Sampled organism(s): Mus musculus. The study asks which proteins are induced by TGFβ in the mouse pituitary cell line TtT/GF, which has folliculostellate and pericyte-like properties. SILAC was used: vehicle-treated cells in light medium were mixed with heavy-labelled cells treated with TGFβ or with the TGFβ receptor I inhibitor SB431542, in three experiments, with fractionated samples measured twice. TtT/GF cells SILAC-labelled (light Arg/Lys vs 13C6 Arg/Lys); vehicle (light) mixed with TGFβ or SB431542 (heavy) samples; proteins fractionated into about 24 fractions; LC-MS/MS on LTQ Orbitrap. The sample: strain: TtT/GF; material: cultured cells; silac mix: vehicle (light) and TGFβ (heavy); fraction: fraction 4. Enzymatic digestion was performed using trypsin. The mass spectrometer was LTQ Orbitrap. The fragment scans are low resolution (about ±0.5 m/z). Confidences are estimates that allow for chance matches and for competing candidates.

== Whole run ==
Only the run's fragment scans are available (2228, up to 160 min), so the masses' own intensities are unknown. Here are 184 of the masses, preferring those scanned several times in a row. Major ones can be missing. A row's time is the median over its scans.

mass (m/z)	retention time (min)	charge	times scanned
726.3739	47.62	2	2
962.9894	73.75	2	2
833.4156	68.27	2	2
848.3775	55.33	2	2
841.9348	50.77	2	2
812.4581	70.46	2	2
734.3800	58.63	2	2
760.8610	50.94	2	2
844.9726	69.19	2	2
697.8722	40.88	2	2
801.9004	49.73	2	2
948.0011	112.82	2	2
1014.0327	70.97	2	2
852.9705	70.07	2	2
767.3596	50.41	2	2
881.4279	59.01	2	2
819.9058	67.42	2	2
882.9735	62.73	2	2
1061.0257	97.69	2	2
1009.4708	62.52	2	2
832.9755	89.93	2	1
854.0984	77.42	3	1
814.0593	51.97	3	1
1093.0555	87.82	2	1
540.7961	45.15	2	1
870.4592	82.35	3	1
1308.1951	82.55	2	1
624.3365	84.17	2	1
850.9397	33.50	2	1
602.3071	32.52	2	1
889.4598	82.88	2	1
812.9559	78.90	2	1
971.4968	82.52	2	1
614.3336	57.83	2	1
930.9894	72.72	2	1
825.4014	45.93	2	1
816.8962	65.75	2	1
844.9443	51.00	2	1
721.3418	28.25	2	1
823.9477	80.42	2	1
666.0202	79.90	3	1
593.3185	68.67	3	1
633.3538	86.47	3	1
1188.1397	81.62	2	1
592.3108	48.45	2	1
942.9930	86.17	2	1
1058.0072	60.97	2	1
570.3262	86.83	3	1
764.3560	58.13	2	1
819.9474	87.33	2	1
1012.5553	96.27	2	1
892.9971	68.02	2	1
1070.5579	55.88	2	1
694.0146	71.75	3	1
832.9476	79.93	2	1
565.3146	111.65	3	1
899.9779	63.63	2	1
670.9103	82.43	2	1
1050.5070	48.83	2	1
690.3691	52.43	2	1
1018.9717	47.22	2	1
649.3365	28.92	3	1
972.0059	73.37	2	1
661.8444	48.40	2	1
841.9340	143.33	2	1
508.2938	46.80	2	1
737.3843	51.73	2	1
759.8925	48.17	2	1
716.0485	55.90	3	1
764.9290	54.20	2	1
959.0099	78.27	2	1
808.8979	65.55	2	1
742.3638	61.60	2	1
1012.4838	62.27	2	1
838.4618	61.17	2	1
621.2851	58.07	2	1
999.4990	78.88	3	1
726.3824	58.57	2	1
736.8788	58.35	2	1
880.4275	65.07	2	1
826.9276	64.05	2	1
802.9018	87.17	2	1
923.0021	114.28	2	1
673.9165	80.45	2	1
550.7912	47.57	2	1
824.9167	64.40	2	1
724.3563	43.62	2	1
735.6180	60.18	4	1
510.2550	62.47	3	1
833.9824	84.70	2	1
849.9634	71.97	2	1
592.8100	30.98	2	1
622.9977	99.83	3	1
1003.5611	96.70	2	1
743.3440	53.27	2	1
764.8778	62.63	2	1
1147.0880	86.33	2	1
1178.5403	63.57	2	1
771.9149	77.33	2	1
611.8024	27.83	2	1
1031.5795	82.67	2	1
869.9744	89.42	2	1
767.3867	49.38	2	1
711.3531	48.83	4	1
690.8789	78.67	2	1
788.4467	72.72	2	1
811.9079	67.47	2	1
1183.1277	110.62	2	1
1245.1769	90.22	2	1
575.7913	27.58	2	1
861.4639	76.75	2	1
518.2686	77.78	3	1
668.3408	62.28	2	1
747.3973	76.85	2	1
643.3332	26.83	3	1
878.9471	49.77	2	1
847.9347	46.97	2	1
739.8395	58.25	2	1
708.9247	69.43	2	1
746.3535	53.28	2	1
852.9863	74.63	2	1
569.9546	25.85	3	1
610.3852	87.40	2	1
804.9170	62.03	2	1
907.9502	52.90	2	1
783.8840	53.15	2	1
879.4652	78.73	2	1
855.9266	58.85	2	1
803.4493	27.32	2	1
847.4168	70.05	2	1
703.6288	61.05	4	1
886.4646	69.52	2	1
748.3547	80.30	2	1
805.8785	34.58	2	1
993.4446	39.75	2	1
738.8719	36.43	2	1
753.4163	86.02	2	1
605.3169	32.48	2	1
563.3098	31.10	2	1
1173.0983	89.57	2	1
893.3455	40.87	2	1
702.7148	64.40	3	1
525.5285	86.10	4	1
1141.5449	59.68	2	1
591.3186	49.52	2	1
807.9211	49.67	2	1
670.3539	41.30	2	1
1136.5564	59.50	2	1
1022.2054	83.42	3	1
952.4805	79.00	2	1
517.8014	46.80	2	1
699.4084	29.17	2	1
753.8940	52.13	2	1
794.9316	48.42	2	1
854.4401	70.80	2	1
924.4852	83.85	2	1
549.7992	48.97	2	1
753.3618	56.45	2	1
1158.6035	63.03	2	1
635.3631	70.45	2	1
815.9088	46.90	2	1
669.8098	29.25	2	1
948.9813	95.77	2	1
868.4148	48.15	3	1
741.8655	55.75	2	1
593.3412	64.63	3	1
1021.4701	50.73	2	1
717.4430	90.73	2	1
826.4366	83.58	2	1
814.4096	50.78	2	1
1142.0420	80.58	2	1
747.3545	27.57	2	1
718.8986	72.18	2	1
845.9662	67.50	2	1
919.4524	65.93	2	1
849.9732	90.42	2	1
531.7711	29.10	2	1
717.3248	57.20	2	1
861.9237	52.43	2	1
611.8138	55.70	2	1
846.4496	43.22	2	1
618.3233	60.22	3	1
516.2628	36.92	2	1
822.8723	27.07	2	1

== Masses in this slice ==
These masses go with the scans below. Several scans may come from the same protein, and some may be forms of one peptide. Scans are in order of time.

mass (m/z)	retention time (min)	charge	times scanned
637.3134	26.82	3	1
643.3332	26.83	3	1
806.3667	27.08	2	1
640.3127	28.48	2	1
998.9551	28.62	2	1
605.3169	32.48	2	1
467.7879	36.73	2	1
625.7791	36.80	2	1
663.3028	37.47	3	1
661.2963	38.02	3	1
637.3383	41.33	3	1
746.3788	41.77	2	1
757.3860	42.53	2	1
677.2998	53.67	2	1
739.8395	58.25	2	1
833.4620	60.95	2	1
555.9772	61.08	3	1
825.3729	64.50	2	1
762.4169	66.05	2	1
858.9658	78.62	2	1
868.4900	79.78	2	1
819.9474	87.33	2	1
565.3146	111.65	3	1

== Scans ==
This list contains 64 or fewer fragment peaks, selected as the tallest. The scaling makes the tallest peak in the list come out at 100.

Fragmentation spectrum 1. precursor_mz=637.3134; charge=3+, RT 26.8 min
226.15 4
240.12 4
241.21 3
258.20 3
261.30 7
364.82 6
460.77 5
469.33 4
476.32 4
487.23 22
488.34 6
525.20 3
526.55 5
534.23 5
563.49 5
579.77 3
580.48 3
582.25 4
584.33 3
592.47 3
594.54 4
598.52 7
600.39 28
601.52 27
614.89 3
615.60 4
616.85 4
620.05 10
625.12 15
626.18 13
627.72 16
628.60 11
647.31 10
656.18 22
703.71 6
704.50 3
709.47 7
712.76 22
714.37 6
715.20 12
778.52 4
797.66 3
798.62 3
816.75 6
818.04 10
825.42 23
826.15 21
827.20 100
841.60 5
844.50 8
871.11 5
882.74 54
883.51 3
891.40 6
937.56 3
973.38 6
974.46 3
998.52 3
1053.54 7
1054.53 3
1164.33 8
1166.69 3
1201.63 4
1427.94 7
Leading candidate: KEPKPEPMEEDLPENK - confident, 99%
Fragment assignments: 240.12 -> b2-H2O, 258.20 -> b2, 261.30 -> y2, 487.23 -> y4, 488.34 -> y4 13C, 563.49 -> b5-NH3, 580.48 -> b5, 598.52 -> b10^2, 600.39 -> y5, 656.18 -> b11^2, 709.47 -> b6, 712.76 -> b12^2, 714.37 -> y12^2, 715.20 -> y6, 818.04 -> y14-H2O^2, 825.42 -> b14^2, 827.20 -> y14^2, 844.50 -> y7, 882.74 -> b15^2, 891.40 -> y15^2, 937.56 -> b8, 973.38 -> y8, 974.46 -> y8 13C, 1201.63 -> y10

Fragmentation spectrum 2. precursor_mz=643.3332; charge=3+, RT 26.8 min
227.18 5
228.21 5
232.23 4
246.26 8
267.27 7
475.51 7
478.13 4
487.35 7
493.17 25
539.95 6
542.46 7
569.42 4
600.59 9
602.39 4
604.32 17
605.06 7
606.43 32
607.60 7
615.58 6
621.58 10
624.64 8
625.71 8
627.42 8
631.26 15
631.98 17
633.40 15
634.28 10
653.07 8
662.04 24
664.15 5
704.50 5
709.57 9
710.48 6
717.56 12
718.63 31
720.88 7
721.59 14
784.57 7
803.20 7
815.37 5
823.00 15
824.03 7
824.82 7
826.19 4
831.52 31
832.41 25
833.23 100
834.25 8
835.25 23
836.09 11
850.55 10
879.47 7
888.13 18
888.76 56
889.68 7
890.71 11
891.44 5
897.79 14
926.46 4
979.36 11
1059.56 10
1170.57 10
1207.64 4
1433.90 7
Leading candidate: K[+6.0201]EPK[+6.0201]PEPMEEDLPENK[+6.0201] - confident, 99%
Fragment assignments: 246.26 -> b2-H2O, 267.27 -> y2, 493.17 -> y4, 539.95 -> b9^2, 604.32 -> y10^2 or b10^2, 606.43 -> y5, 607.60 -> y5 13C, 653.07 -> b11-H2O^2, 662.04 -> b11^2, 709.57 -> b12-H2O^2, 717.56 -> y12^2, 718.63 -> b12^2, 721.59 -> b6 or y6, 784.57 -> y13^2, 831.52 -> b14^2, 833.23 -> y14^2, 850.55 -> y7, 879.47 -> b15-H2O^2, 888.76 -> b15^2, 897.79 -> y15^2, 979.36 -> y8, 1433.90 -> y12

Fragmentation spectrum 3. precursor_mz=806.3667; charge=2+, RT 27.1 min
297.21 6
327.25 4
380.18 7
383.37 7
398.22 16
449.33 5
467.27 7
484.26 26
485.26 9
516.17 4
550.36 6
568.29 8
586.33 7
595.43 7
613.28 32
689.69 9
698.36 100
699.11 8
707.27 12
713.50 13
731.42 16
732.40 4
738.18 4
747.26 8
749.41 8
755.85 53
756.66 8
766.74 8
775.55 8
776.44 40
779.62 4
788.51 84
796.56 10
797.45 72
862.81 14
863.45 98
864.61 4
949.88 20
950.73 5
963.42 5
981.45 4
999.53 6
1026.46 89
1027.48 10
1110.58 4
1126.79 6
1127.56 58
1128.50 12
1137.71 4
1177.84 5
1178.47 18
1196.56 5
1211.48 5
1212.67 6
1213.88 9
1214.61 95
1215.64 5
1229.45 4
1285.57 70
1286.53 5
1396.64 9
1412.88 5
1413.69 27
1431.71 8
Leading candidate: TPQASTYSYETSDR[+6.0201] - confident, 99%
Fragment assignments: 327.25 -> b3, 380.18 -> b4-H2O, 383.37 -> y3, 398.22 -> b4, 484.26 -> y4, 485.26 -> b5, 568.29 -> b6-H2O, 586.33 -> b6, 595.43 -> y5-H2O, 613.28 -> y5, 698.36 -> y12-H2O^2, 707.27 -> y12^2, 731.42 -> b7-H2O, 749.41 -> b7, 755.85 -> y13^2, 776.44 -> y6, 797.45 -> prec-H2O^2, 863.45 -> y7, 864.61 -> y7 13C, 981.45 -> b9-H2O, 999.53 -> b9, 1026.46 -> y8, 1027.48 -> y8 13C, 1127.56 -> y9, 1128.50 -> b10, 1196.56 -> y10-H2O, 1211.48 -> b11-H2O, 1212.67 -> b11-NH3, 1214.61 -> y10, 1215.64 -> y10 13C, 1229.45 -> b11, 1285.57 -> y11, 1286.53 -> y11 13C, 1396.64 -> y12-NH3, 1413.69 -> y12, 1431.71 -> b13

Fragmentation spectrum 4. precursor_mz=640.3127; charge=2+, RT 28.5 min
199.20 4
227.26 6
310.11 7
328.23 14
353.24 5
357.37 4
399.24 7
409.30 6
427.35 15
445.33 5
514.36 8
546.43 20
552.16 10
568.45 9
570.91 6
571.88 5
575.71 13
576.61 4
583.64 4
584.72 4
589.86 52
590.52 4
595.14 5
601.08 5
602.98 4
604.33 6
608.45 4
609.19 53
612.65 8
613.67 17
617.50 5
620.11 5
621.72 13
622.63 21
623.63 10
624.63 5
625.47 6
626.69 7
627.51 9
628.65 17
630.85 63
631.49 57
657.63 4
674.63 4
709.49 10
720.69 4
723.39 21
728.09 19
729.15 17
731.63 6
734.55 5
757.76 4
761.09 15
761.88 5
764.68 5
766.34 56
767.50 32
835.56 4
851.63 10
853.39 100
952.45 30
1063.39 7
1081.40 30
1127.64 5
Leading candidate: TPEVSGYTYEK[+6.0201] - confident, 99%
Fragment assignments: 199.20 -> b2, 310.11 -> b3-H2O, 328.23 -> b3, 399.24 -> a4, 409.30 -> b4-H2O, 445.33 -> y3, 514.36 -> b5, 546.43 -> y4, 589.86 -> y10^2, 630.85 -> prec-H2O^2, 709.49 -> y5, 734.55 -> b7, 766.34 -> y6, 767.50 -> y6 13C, 853.39 -> y7, 952.45 -> y8, 1063.39 -> y9-H2O, 1081.40 -> y9, 1127.64 -> b10

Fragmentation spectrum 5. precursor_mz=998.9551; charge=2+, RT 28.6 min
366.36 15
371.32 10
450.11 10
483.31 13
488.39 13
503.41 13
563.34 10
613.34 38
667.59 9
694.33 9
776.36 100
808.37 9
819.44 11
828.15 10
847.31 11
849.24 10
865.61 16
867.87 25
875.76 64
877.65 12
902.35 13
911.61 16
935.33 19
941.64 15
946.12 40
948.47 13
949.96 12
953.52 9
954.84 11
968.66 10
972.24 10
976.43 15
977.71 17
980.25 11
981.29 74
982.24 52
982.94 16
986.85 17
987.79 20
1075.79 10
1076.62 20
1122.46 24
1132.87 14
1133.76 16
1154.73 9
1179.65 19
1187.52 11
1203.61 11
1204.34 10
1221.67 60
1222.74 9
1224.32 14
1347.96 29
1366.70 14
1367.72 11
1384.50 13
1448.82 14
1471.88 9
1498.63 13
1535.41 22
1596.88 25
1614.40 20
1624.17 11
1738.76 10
Leading candidate: VFQSSTSQEQVYNDC[+57.0215]AK[+6.0201] - confident, 99%
Fragment assignments: 366.36 -> y3-H2O, 613.34 -> y5, 776.36 -> y6, 865.61 -> b8, 875.76 -> y7 or y15^2, 976.43 -> b9-H2O, 1122.46 -> b10, 1203.61 -> b11-H2O, 1221.67 -> b11, 1222.74 -> b11 13C, 1366.70 -> b12-H2O, 1448.82 -> y12, 1498.63 -> b13, 1596.88 -> b14-NH3

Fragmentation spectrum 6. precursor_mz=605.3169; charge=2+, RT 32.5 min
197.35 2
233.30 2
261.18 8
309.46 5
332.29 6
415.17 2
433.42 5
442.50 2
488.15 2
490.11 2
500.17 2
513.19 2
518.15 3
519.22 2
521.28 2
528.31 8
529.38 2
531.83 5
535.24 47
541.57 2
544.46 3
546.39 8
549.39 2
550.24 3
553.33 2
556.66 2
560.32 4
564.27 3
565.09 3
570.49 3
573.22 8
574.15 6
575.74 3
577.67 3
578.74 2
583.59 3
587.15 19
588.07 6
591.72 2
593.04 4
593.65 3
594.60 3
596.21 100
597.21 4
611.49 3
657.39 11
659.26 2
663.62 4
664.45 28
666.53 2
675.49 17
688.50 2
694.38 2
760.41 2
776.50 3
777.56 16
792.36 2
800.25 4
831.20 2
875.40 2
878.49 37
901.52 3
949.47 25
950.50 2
Leading candidate: M[+15.9949]LATLEPEQR[+6.0201] - confident, 99%
Fragment assignments: 261.18 -> b2, 309.46 -> y2, 332.29 -> b3, 415.17 -> b4-H2O, 433.42 -> b4, 528.31 -> b5-H2O, 529.38 -> b5-H2O 13C, 535.24 -> y4, 546.39 -> b5, 596.21 -> prec-H2O^2, 657.39 -> b6-H2O, 664.45 -> y5, 675.49 -> b6, 777.56 -> y6, 878.49 -> y7, 901.52 -> b8, 949.47 -> y8, 950.50 -> y8 13C

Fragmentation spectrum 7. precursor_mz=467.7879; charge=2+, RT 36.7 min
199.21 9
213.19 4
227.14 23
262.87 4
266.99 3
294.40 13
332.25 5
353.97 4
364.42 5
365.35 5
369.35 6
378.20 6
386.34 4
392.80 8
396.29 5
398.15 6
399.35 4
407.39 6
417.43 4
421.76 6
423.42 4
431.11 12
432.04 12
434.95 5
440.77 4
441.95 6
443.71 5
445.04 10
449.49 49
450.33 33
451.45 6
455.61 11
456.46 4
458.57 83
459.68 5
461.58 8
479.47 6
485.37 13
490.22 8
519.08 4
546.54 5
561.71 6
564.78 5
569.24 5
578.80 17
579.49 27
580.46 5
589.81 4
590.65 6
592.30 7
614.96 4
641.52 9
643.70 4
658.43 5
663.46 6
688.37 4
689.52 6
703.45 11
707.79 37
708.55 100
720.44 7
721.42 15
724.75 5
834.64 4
Leading candidate: LLEEGVLR[+6.0201] - confident, 98%
Fragment assignments: 199.21 -> a2, 227.14 -> b2, 294.40 -> y2, 458.57 -> prec-H2O^2, 485.37 -> b4, 579.49 -> y5, 580.46 -> y5 13C, 641.52 -> b6, 708.55 -> y6

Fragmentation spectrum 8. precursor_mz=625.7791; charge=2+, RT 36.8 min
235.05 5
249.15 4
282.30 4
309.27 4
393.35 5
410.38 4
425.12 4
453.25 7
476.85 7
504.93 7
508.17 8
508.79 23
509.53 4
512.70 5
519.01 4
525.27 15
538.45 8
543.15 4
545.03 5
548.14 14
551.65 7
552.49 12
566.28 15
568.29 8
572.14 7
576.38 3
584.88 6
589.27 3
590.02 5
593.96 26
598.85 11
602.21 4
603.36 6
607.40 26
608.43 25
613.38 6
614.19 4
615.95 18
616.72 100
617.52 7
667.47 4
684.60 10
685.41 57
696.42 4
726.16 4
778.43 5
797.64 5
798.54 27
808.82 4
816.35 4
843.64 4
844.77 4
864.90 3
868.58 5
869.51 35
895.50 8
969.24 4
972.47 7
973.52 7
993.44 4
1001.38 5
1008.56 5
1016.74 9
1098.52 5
Leading candidate: FSM[+15.9949]ALC[+57.0215]DQEK[+6.0201] - confident, 99%
Fragment assignments: 235.05 -> b2, 282.30 -> y2, 393.35 -> y3-NH3, 410.38 -> y3, 453.25 -> b4, 508.17 -> y4-NH3, 508.79 -> y8^2, 525.27 -> y4, 548.14 -> b5-H2O, 552.49 -> y9^2, 566.28 -> b5, 616.72 -> prec-H2O^2, 667.47 -> y5-H2O, 685.41 -> y5, 798.54 -> y6, 869.51 -> y7, 1016.74 -> y8, 1098.52 -> b9

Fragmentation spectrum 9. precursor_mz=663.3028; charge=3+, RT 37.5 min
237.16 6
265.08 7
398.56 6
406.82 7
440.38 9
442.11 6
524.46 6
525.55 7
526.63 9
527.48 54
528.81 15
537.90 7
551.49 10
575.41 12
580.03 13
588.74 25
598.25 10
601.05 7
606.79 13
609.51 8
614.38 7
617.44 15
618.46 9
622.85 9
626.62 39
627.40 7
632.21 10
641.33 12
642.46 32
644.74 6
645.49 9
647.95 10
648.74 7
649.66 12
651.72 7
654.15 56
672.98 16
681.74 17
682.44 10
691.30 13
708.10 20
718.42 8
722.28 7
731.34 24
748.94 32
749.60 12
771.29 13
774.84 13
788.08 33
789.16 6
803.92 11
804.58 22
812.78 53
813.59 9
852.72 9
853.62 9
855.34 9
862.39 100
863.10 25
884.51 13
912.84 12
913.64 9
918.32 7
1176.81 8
Leading candidate: YTVQDESHSEWVSC[+57.0215]VR[+6.0201] - confident, 99%
Fragment assignments: 406.82 -> y6^2, 440.38 -> y3, 524.46 -> b9^2, 527.48 -> y4, 580.03 -> b10-H2O^2, 626.62 -> y5, 672.98 -> b11-H2O^2, 718.42 -> b6-H2O, 748.94 -> y12^2, 812.78 -> y6, 813.59 -> y6 13C, 855.34 -> b14^2, 862.39 -> y14^2, 1176.81 -> b10

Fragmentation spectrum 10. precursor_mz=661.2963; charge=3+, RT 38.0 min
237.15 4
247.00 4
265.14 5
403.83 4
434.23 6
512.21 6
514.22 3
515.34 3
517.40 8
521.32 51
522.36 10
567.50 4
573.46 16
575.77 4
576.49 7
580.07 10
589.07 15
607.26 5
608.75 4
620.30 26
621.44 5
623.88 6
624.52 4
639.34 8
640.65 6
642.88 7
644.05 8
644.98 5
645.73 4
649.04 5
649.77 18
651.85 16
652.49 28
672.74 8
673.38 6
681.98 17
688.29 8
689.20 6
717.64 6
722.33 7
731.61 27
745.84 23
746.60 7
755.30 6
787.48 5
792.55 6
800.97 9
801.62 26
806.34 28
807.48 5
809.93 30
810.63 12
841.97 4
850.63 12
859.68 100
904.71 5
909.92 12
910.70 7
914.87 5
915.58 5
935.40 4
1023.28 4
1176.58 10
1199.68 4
Relative to scan 9, this peptide measures about 6.02 Da lighter. Recurring here: scan 9's b10. Moved by the same mass, divided by the ion's charge: that scan's y3 to 434.23, y4 to 521.32, y5 to 620.30, y6 to 806.34, y12^2 to 745.84.
Leading candidate: YTVQDESHSEWVSC[+57.0215]VR - confident, 99%
Fragment assignments: 237.15 -> a2, 265.14 -> b2, 434.23 -> y3, 521.32 -> y4, 522.36 -> y4 13C, 573.46 -> y14^3, 589.07 -> b10^2, 607.26 -> b5, 620.30 -> y5, 621.44 -> y5 13C, 623.88 -> y10^2, 681.98 -> b11^2, 688.29 -> y11^2, 731.61 -> b12^2, 745.84 -> y12^2, 800.97 -> y13-H2O^2, 806.34 -> y6, 807.48 -> y6 13C, 809.93 -> y13^2, 850.63 -> y14-H2O^2, 859.68 -> y14^2, 909.92 -> y15^2, 935.40 -> y7, 1176.58 -> b10

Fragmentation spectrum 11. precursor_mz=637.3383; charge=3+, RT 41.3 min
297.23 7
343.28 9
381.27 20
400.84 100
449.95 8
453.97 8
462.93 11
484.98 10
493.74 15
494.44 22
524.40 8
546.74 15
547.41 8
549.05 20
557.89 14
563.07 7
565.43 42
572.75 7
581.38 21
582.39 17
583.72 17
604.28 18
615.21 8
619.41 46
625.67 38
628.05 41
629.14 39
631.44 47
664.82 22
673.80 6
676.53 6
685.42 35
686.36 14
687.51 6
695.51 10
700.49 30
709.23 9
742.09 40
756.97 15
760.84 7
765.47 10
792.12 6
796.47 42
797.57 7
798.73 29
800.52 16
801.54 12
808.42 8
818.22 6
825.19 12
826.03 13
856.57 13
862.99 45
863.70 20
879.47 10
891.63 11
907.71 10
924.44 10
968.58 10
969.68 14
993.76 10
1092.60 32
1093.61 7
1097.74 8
Leading candidate: QGELLR[+6.0201]DPAQC[+57.0215]AAIAER[+6.0201] - confident, 99%
Fragment assignments: 297.23 -> b3-H2O, 381.27 -> y3, 453.97 -> y8-H2O^2, 462.93 -> y8^2, 484.98 -> b9-H2O^2, 493.74 -> b9^2, 494.44 -> y4, 546.74 -> y10^2, 549.05 -> b10-H2O^2, 557.89 -> b10^2, 565.43 -> y5, 604.28 -> y11^2, 619.41 -> y6-NH3, 631.44 -> prec-H2O^3, 676.53 -> y12-H2O^2, 685.42 -> y12^2, 709.23 -> b13^2, 742.09 -> y13^2, 765.47 -> b14^2, 792.12 -> b15-H2O^2, 796.47 -> y7, 797.57 -> y7 13C, 798.73 -> y14^2, 800.52 -> b7-H2O, 856.57 -> b16-H2O^2, 862.99 -> y15^2, 891.63 -> y16^2, 924.44 -> y8, 968.58 -> b9-H2O, 1092.60 -> y10, 1093.61 -> y10 13C

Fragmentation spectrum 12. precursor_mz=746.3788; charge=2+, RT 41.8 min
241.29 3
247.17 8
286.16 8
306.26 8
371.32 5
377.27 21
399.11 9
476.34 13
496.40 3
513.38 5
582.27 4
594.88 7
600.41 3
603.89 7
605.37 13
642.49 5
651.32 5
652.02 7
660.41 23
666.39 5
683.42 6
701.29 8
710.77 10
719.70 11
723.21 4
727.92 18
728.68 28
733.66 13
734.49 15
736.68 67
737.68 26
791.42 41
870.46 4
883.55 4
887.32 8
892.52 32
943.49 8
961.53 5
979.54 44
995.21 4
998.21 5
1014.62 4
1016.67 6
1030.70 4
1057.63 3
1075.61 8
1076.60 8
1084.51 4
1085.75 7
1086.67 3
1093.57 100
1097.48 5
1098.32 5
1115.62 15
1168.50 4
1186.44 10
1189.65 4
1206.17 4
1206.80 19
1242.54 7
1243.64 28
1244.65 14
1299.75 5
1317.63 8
Leading candidate: TALINSTGEEVAMR - confident, 99%
Fragment assignments: 286.16 -> b3, 306.26 -> y2, 371.32 -> a4, 377.27 -> y3, 476.34 -> y4, 496.40 -> b5-NH3, 513.38 -> b5, 600.41 -> b6, 603.89 -> y11^2, 605.37 -> y5, 660.41 -> y12^2, 683.42 -> b7-H2O, 734.49 -> y6, 791.42 -> y7, 870.46 -> b9-NH3, 892.52 -> y8, 961.53 -> y9-H2O, 979.54 -> y9, 1016.67 -> b10, 1075.61 -> y10-H2O, 1093.57 -> y10, 1115.62 -> b11, 1189.65 -> y11-NH3, 1206.80 -> y11, 1299.75 -> b13-H2O, 1317.63 -> b13

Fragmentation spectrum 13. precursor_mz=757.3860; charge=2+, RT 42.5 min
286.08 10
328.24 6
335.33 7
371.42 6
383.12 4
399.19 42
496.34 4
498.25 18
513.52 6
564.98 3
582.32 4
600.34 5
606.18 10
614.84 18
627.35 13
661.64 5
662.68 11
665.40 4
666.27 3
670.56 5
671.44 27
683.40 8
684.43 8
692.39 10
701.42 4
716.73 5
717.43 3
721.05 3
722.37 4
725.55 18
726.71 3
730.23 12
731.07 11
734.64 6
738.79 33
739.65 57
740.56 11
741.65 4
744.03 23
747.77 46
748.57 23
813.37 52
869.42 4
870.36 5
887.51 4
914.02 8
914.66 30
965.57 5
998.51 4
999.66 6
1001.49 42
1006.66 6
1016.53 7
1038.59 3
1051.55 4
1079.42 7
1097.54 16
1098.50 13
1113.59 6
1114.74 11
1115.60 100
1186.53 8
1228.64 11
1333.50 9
Against scan 12, this peptide measures about 22.01 Da heavier. The peaks in common include scan 12's b3, b6 and b10. Shifted by that mass: scan 12's y2 to 328.24, y3 to 399.19, y4 to 498.25, y5 to 627.35, y7 to 813.37.
Leading candidate: TALINSTGEEVAM[+15.9949]R[+6.0201] - confident, 99%
Fragment assignments: 286.08 -> b3, 328.24 -> y2, 371.42 -> a4, 399.19 -> y3, 496.34 -> b5-NH3, 498.25 -> y4, 582.32 -> b6-H2O, 600.34 -> b6, 614.84 -> y11^2, 627.35 -> y5, 671.44 -> y12^2, 683.40 -> b7-H2O, 684.43 -> b7-NH3, 701.42 -> b7, 813.37 -> y7, 869.42 -> b9-H2O, 870.36 -> b9-NH3, 887.51 -> b9, 914.66 -> y8, 998.51 -> b10-H2O, 1001.49 -> y9, 1016.53 -> b10, 1097.54 -> b11-H2O or y10-H2O, 1115.60 -> y10 or b11, 1186.53 -> b12, 1228.64 -> y11

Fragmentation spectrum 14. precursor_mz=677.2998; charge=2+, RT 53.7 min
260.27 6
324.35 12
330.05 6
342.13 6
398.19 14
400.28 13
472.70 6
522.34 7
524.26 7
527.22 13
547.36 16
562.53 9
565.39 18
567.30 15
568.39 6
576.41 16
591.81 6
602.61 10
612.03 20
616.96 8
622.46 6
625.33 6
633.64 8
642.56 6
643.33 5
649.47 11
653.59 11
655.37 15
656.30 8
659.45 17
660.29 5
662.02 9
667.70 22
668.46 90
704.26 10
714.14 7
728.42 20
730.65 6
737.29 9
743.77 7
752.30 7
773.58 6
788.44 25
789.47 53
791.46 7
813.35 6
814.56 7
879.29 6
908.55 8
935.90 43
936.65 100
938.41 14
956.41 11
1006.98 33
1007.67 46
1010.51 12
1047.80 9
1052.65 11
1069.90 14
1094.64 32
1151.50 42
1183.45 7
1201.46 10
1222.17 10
Leading candidate: MAGSAFDFENMK[+6.0201] - confident, 99%
Fragment assignments: 260.27 -> b3, 398.19 -> y3, 400.28 -> b5-H2O, 527.22 -> y4, 547.36 -> b6-H2O, 565.39 -> b6, 576.41 -> y10^2, 612.03 -> y11^2, 668.46 -> prec-H2O^2, 789.47 -> y6, 936.65 -> y7, 938.41 -> b9-H2O, 956.41 -> b9, 1007.67 -> y8, 1052.65 -> b10-H2O, 1094.64 -> y9, 1151.50 -> y10, 1183.45 -> b11-H2O, 1201.46 -> b11

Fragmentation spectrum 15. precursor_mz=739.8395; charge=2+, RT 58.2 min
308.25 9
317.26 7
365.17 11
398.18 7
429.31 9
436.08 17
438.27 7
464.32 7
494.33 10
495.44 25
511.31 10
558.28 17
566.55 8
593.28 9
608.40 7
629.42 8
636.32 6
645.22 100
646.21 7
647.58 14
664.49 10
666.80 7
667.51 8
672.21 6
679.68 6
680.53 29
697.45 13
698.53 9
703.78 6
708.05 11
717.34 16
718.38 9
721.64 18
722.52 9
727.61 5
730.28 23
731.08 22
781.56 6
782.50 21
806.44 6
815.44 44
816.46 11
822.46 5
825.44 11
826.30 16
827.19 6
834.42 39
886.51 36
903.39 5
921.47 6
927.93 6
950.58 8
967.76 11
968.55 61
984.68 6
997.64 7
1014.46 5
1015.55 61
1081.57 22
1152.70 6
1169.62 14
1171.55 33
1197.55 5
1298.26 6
Leading candidate: FC[+57.0215]GVEAAVSEM[+15.9949]TR[+6.0201] - confident, 99%
Fragment assignments: 308.25 -> b2, 365.17 -> b3, 429.31 -> y3, 464.32 -> b4, 558.28 -> y4, 593.28 -> b5, 636.32 -> a6, 645.22 -> y5, 717.34 -> b7-H2O, 718.38 -> b7-H2O 13C, 806.44 -> a8, 815.44 -> y7, 816.46 -> y7 13C, 834.42 -> b8, 886.51 -> y8, 903.39 -> b9-H2O, 921.47 -> b9, 997.64 -> y9-H2O, 1015.55 -> y9, 1171.55 -> y11, 1197.55 -> b11

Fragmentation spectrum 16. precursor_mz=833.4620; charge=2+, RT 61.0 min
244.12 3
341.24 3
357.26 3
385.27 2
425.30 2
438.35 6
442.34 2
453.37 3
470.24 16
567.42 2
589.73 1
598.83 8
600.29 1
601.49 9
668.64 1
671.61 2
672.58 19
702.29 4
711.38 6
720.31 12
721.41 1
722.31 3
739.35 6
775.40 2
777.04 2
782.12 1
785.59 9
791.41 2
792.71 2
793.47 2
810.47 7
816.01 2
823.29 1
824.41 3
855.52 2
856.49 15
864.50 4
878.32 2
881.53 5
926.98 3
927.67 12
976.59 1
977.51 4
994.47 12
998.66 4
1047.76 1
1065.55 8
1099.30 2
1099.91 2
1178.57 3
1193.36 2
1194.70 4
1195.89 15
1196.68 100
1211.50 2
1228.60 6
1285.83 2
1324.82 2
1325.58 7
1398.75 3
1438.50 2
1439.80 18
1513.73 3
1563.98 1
Leading candidate: RSEVVTLNVTEPPPK - confident, 99%
Fragment assignments: 341.24 -> y3, 438.35 -> y4, 672.58 -> b6, 785.59 -> b7, 864.50 -> y8-NH3, 977.51 -> y9-NH3, 994.47 -> y9, 998.66 -> b9, 1194.70 -> y11, 1228.60 -> b11, 1325.58 -> b12

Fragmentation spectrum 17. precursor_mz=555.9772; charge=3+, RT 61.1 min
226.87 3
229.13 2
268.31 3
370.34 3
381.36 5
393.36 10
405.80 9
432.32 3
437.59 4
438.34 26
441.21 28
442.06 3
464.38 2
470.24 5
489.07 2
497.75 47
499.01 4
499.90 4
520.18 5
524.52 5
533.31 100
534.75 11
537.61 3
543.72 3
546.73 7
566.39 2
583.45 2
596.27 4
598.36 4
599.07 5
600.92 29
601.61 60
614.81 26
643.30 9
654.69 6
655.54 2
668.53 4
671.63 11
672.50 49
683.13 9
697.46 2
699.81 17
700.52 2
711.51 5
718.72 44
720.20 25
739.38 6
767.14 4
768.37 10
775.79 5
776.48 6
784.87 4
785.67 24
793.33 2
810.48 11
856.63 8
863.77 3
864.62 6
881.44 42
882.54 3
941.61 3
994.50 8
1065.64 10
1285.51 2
Same neutral mass as scan 16, at another charge and at about the same time. The peaks in common include scan 16's b6, b7, y4 and y9.
Leading candidate: RSEVVTLNVTEPPPK - probable, 90%
Fragment assignments: 393.36 -> b7^2, 438.34 -> y4, 441.21 -> y8^2 or b8-H2O^2, 497.75 -> y9^2, 499.90 -> b9^2, 614.81 -> b11^2, 668.53 -> y6, 672.50 -> b6, 785.67 -> b7, 881.44 -> y8, 994.50 -> y9

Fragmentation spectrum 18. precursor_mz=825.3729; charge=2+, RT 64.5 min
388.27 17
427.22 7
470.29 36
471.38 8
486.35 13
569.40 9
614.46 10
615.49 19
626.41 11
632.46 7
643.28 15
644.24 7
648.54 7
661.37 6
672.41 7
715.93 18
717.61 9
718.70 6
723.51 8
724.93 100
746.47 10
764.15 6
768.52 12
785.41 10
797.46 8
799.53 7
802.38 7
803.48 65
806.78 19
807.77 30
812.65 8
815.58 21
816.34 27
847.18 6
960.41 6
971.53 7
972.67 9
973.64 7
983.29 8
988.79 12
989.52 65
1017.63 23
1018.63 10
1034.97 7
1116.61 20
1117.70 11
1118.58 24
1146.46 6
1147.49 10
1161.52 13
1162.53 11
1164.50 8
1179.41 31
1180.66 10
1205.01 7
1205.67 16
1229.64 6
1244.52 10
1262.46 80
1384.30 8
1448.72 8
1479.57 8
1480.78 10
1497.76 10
Leading candidate: NSWGSEWGMEGYIK[+6.0201] - confident, 99%
Fragment assignments: 388.27 -> b3, 427.22 -> b4-H2O, 486.35 -> y4, 615.49 -> y5, 643.28 -> b6-H2O, 661.37 -> b6, 715.93 -> y12-H2O^2, 724.93 -> y12^2, 746.47 -> y6, 768.52 -> y13^2, 785.41 -> y7-H2O, 803.48 -> y7, 816.34 -> prec-H2O^2, 971.53 -> y8-H2O, 989.52 -> y8, 1118.58 -> y9, 1146.46 -> b10-H2O, 1147.49 -> b10-NH3, 1164.50 -> b10, 1205.67 -> y10, 1262.46 -> y11, 1448.72 -> y12, 1479.57 -> b13-H2O, 1497.76 -> b13

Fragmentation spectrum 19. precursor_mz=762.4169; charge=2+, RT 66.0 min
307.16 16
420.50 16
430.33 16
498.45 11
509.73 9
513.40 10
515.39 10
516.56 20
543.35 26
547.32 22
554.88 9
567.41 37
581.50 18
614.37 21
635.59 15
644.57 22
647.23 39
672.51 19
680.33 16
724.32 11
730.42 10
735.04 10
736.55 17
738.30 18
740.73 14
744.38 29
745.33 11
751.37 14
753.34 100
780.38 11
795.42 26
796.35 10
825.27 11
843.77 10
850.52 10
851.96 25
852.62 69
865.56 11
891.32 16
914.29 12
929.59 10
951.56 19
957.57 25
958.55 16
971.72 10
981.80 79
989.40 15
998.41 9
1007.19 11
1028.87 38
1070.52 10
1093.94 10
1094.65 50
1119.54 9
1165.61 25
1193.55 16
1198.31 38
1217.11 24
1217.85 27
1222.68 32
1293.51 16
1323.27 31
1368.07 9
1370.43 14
Leading candidate: VMAGALEGDIFIGPK[+6.0201] - probable, 95% / VMAGALEGDLFIGPK[+6.0201] - unlikely, 5%
I/L variants: identical fragment masses.
Fragment assignments for the first candidate: 307.16 -> y3, 420.50 -> y4, 430.33 -> b5, 515.39 -> a6, 543.35 -> b6, 567.41 -> y5, 647.23 -> y13^2, 672.51 -> b7, 680.33 -> y6, 753.34 -> prec-H2O^2, 795.42 -> y7, 796.35 -> y7 13C, 852.62 -> y8, 957.57 -> b10, 958.55 -> b10 13C, 981.80 -> y9, 1094.65 -> y10, 1165.61 -> y11, 1217.85 -> b12, 1222.68 -> y12

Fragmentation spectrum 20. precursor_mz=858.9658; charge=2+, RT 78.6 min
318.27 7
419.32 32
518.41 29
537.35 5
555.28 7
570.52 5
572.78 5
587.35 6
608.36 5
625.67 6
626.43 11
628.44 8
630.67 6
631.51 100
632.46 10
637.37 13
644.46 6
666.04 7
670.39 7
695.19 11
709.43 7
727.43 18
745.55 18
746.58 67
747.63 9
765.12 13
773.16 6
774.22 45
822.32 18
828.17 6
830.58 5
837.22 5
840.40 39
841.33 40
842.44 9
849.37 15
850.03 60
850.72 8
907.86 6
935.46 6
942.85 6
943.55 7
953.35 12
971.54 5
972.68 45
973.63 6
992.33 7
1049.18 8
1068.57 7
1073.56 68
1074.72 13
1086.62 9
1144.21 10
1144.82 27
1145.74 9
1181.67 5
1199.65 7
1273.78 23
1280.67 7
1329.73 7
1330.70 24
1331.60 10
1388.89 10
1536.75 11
Leading candidate: GIGTDEATIIDIVTHR[+6.0201] - confident, 99%
Fragment assignments: 318.27 -> y2, 419.32 -> y3, 518.41 -> y4, 537.35 -> y9^2, 555.28 -> b6-H2O, 626.43 -> b7-H2O, 628.44 -> y11-H2O^2, 631.51 -> y5, 632.46 -> y5 13C, 637.37 -> y11^2, 644.46 -> b7, 695.19 -> y12^2, 727.43 -> b8-H2O, 745.55 -> b8 or y13^2, 746.58 -> y6, 747.63 -> y6 13C, 765.12 -> y14-H2O^2, 774.22 -> y14^2, 840.40 -> b9-H2O, 850.03 -> prec-H2O^2, 943.55 -> a10, 971.54 -> b10, 972.68 -> y8, 973.63 -> y8 13C, 1068.57 -> b11-H2O, 1073.56 -> y9, 1074.72 -> y9 13C, 1086.62 -> b11, 1144.82 -> y10, 1145.74 -> y10 13C, 1181.67 -> b12-H2O, 1199.65 -> b12, 1273.78 -> y11, 1280.67 -> b13-H2O, 1388.89 -> y12, 1536.75 -> b15

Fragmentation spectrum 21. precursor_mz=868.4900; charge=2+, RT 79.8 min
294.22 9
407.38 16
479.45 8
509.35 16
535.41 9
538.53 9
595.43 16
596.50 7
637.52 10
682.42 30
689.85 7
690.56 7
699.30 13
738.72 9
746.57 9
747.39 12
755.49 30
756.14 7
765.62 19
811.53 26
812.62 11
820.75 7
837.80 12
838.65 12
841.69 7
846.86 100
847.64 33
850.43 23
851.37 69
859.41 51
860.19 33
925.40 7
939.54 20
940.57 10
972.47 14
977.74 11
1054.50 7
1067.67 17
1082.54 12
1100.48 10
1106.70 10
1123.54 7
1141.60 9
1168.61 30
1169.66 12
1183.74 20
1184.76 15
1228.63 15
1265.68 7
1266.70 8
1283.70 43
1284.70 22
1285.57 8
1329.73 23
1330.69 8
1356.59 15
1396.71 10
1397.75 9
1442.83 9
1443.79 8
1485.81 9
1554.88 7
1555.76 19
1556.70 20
Leading candidate: LLLLDTQQESGMLLR[+6.0201] - confident, 99%
Fragment assignments: 294.22 -> y2, 407.38 -> y3, 538.53 -> y4, 595.43 -> y5, 596.50 -> y5 13C, 682.42 -> y6, 689.85 -> y12-H2O^2, 746.57 -> y13-H2O^2, 755.49 -> y13^2, 811.53 -> y7, 812.62 -> y7 13C, 859.41 -> prec-H2O^2, 939.54 -> y8, 940.57 -> y8 13C, 1054.50 -> b9, 1067.67 -> y9, 1123.54 -> b10-H2O, 1141.60 -> b10, 1168.61 -> y10, 1169.66 -> y10 13C, 1265.68 -> y11-H2O, 1266.70 -> y11-NH3, 1283.70 -> y11, 1284.70 -> y11 13C, 1329.73 -> b12, 1330.69 -> b12 13C, 1396.71 -> y12, 1397.75 -> y12 13C, 1442.83 -> b13, 1443.79 -> b13 13C, 1555.76 -> b14, 1556.70 -> b14 13C

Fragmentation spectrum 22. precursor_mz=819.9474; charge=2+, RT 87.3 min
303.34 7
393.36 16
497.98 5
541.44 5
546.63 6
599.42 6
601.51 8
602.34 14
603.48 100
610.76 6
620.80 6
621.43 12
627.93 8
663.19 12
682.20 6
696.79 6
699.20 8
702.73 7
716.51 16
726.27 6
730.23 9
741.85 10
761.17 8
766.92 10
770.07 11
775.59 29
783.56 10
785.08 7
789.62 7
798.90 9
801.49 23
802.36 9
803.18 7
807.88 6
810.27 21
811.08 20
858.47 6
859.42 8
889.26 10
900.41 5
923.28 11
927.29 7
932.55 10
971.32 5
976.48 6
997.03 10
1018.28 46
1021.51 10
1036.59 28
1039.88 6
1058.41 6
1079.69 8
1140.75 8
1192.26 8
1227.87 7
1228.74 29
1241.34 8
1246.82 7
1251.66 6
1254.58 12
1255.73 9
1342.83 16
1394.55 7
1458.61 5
Leading candidate: FVSILM[+15.9949]ESIPLPDR[+6.0201] - confident, 99%
Fragment assignments: 393.36 -> y3, 603.48 -> y5, 716.51 -> y6, 932.55 -> y8, 1036.59 -> b9, 1079.69 -> y9, 1228.74 -> b11-H2O, 1246.82 -> b11

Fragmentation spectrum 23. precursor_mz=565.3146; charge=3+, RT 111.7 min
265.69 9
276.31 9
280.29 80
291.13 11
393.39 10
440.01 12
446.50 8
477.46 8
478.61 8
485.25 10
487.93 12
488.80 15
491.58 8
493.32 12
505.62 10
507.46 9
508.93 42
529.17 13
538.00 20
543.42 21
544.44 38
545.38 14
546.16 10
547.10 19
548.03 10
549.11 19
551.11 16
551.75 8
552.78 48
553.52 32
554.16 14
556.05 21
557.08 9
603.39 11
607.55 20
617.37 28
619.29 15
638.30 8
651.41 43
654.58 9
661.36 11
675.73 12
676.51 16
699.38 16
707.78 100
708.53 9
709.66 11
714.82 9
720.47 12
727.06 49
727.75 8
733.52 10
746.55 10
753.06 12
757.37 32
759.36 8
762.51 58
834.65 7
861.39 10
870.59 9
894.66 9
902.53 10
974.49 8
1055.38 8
Leading candidate: SC[+57.0215]QTALAEILDVLVR[+6.0201] - confident, 99%
Fragment assignments: 280.29 -> y2, 393.39 -> y3, 487.93 -> b9^2, 544.44 -> b10^2, 607.55 -> y5, 651.41 -> b12^2, 661.36 -> b6, 707.78 -> b13^2, 720.47 -> y6, 757.37 -> b14^2, 861.39 -> b8, 974.49 -> b9

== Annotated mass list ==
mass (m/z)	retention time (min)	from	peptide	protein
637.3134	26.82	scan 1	KEPKPEPMEEDLPENK	Stip1
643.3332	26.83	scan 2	K[+6.0201]EPK[+6.0201]PEPMEEDLPENK[+6.0201]	Stip1
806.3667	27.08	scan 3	TPQASTYSYETSDR[+6.0201]	Map1b
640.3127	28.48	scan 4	TPEVSGYTYEK[+6.0201]	Map1b
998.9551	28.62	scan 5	VFQSSTSQEQVYNDC[+57.0215]AK[+6.0201]	Kif5b
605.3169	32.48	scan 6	M[+15.9949]LATLEPEQR[+6.0201]	Aldh18a1
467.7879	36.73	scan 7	LLEEGVLR[+6.0201]	Pdxdc1
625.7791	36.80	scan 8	FSM[+15.9949]ALC[+57.0215]DQEK[+6.0201]	Pla2g4a
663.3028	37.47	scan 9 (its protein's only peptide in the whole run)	YTVQDESHSEWVSC[+57.0215]VR[+6.0201]	Rack1 (rests on one peptide)
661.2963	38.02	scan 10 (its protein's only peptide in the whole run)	YTVQDESHSEWVSC[+57.0215]VR	Rack1 (rests on one peptide)
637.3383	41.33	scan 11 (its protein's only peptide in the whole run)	QGELLR[+6.0201]DPAQC[+57.0215]AAIAER[+6.0201]	Nudcd1 (rests on one peptide)
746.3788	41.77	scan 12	TALINSTGEEVAMR	Lmna
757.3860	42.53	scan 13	TALINSTGEEVAM[+15.9949]R[+6.0201]	Lmna
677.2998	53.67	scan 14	MAGSAFDFENMK[+6.0201]	Gdi1
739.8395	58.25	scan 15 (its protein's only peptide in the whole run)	FC[+57.0215]GVEAAVSEM[+15.9949]TR[+6.0201]	Psph (rests on one peptide)
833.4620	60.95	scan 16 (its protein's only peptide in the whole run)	RSEVVTLNVTEPPPK	Fcrl2 (rests on one peptide)
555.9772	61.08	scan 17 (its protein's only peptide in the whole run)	RSEVVTLNVTEPPPK	Fcrl2 (rests on one peptide)
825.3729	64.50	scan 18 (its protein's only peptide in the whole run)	NSWGSEWGMEGYIK[+6.0201]	Ctsl (rests on one peptide)
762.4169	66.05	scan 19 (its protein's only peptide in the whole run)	VMAGALEGDIFIGPK[+6.0201]	Actr1b (or a close relative) (rests on one peptide)
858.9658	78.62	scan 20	GIGTDEATIIDIVTHR[+6.0201]	Anxa6
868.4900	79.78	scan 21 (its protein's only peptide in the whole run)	LLLLDTQQESGMLLR[+6.0201]	Tsr1 (rests on one peptide)
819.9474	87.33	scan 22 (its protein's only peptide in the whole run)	FVSILM[+15.9949]ESIPLPDR[+6.0201]	Pnp (rests on one peptide)
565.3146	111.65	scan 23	SC[+57.0215]QTALAEILDVLVR[+6.0201]	Iars2

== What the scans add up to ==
- Scans 3 and 4: 2 peptides of Microtubule-associated protein 1B (Map1b, P14873). These scans cover residues 1962-1972 and 2047-2060 of its 2464 residues.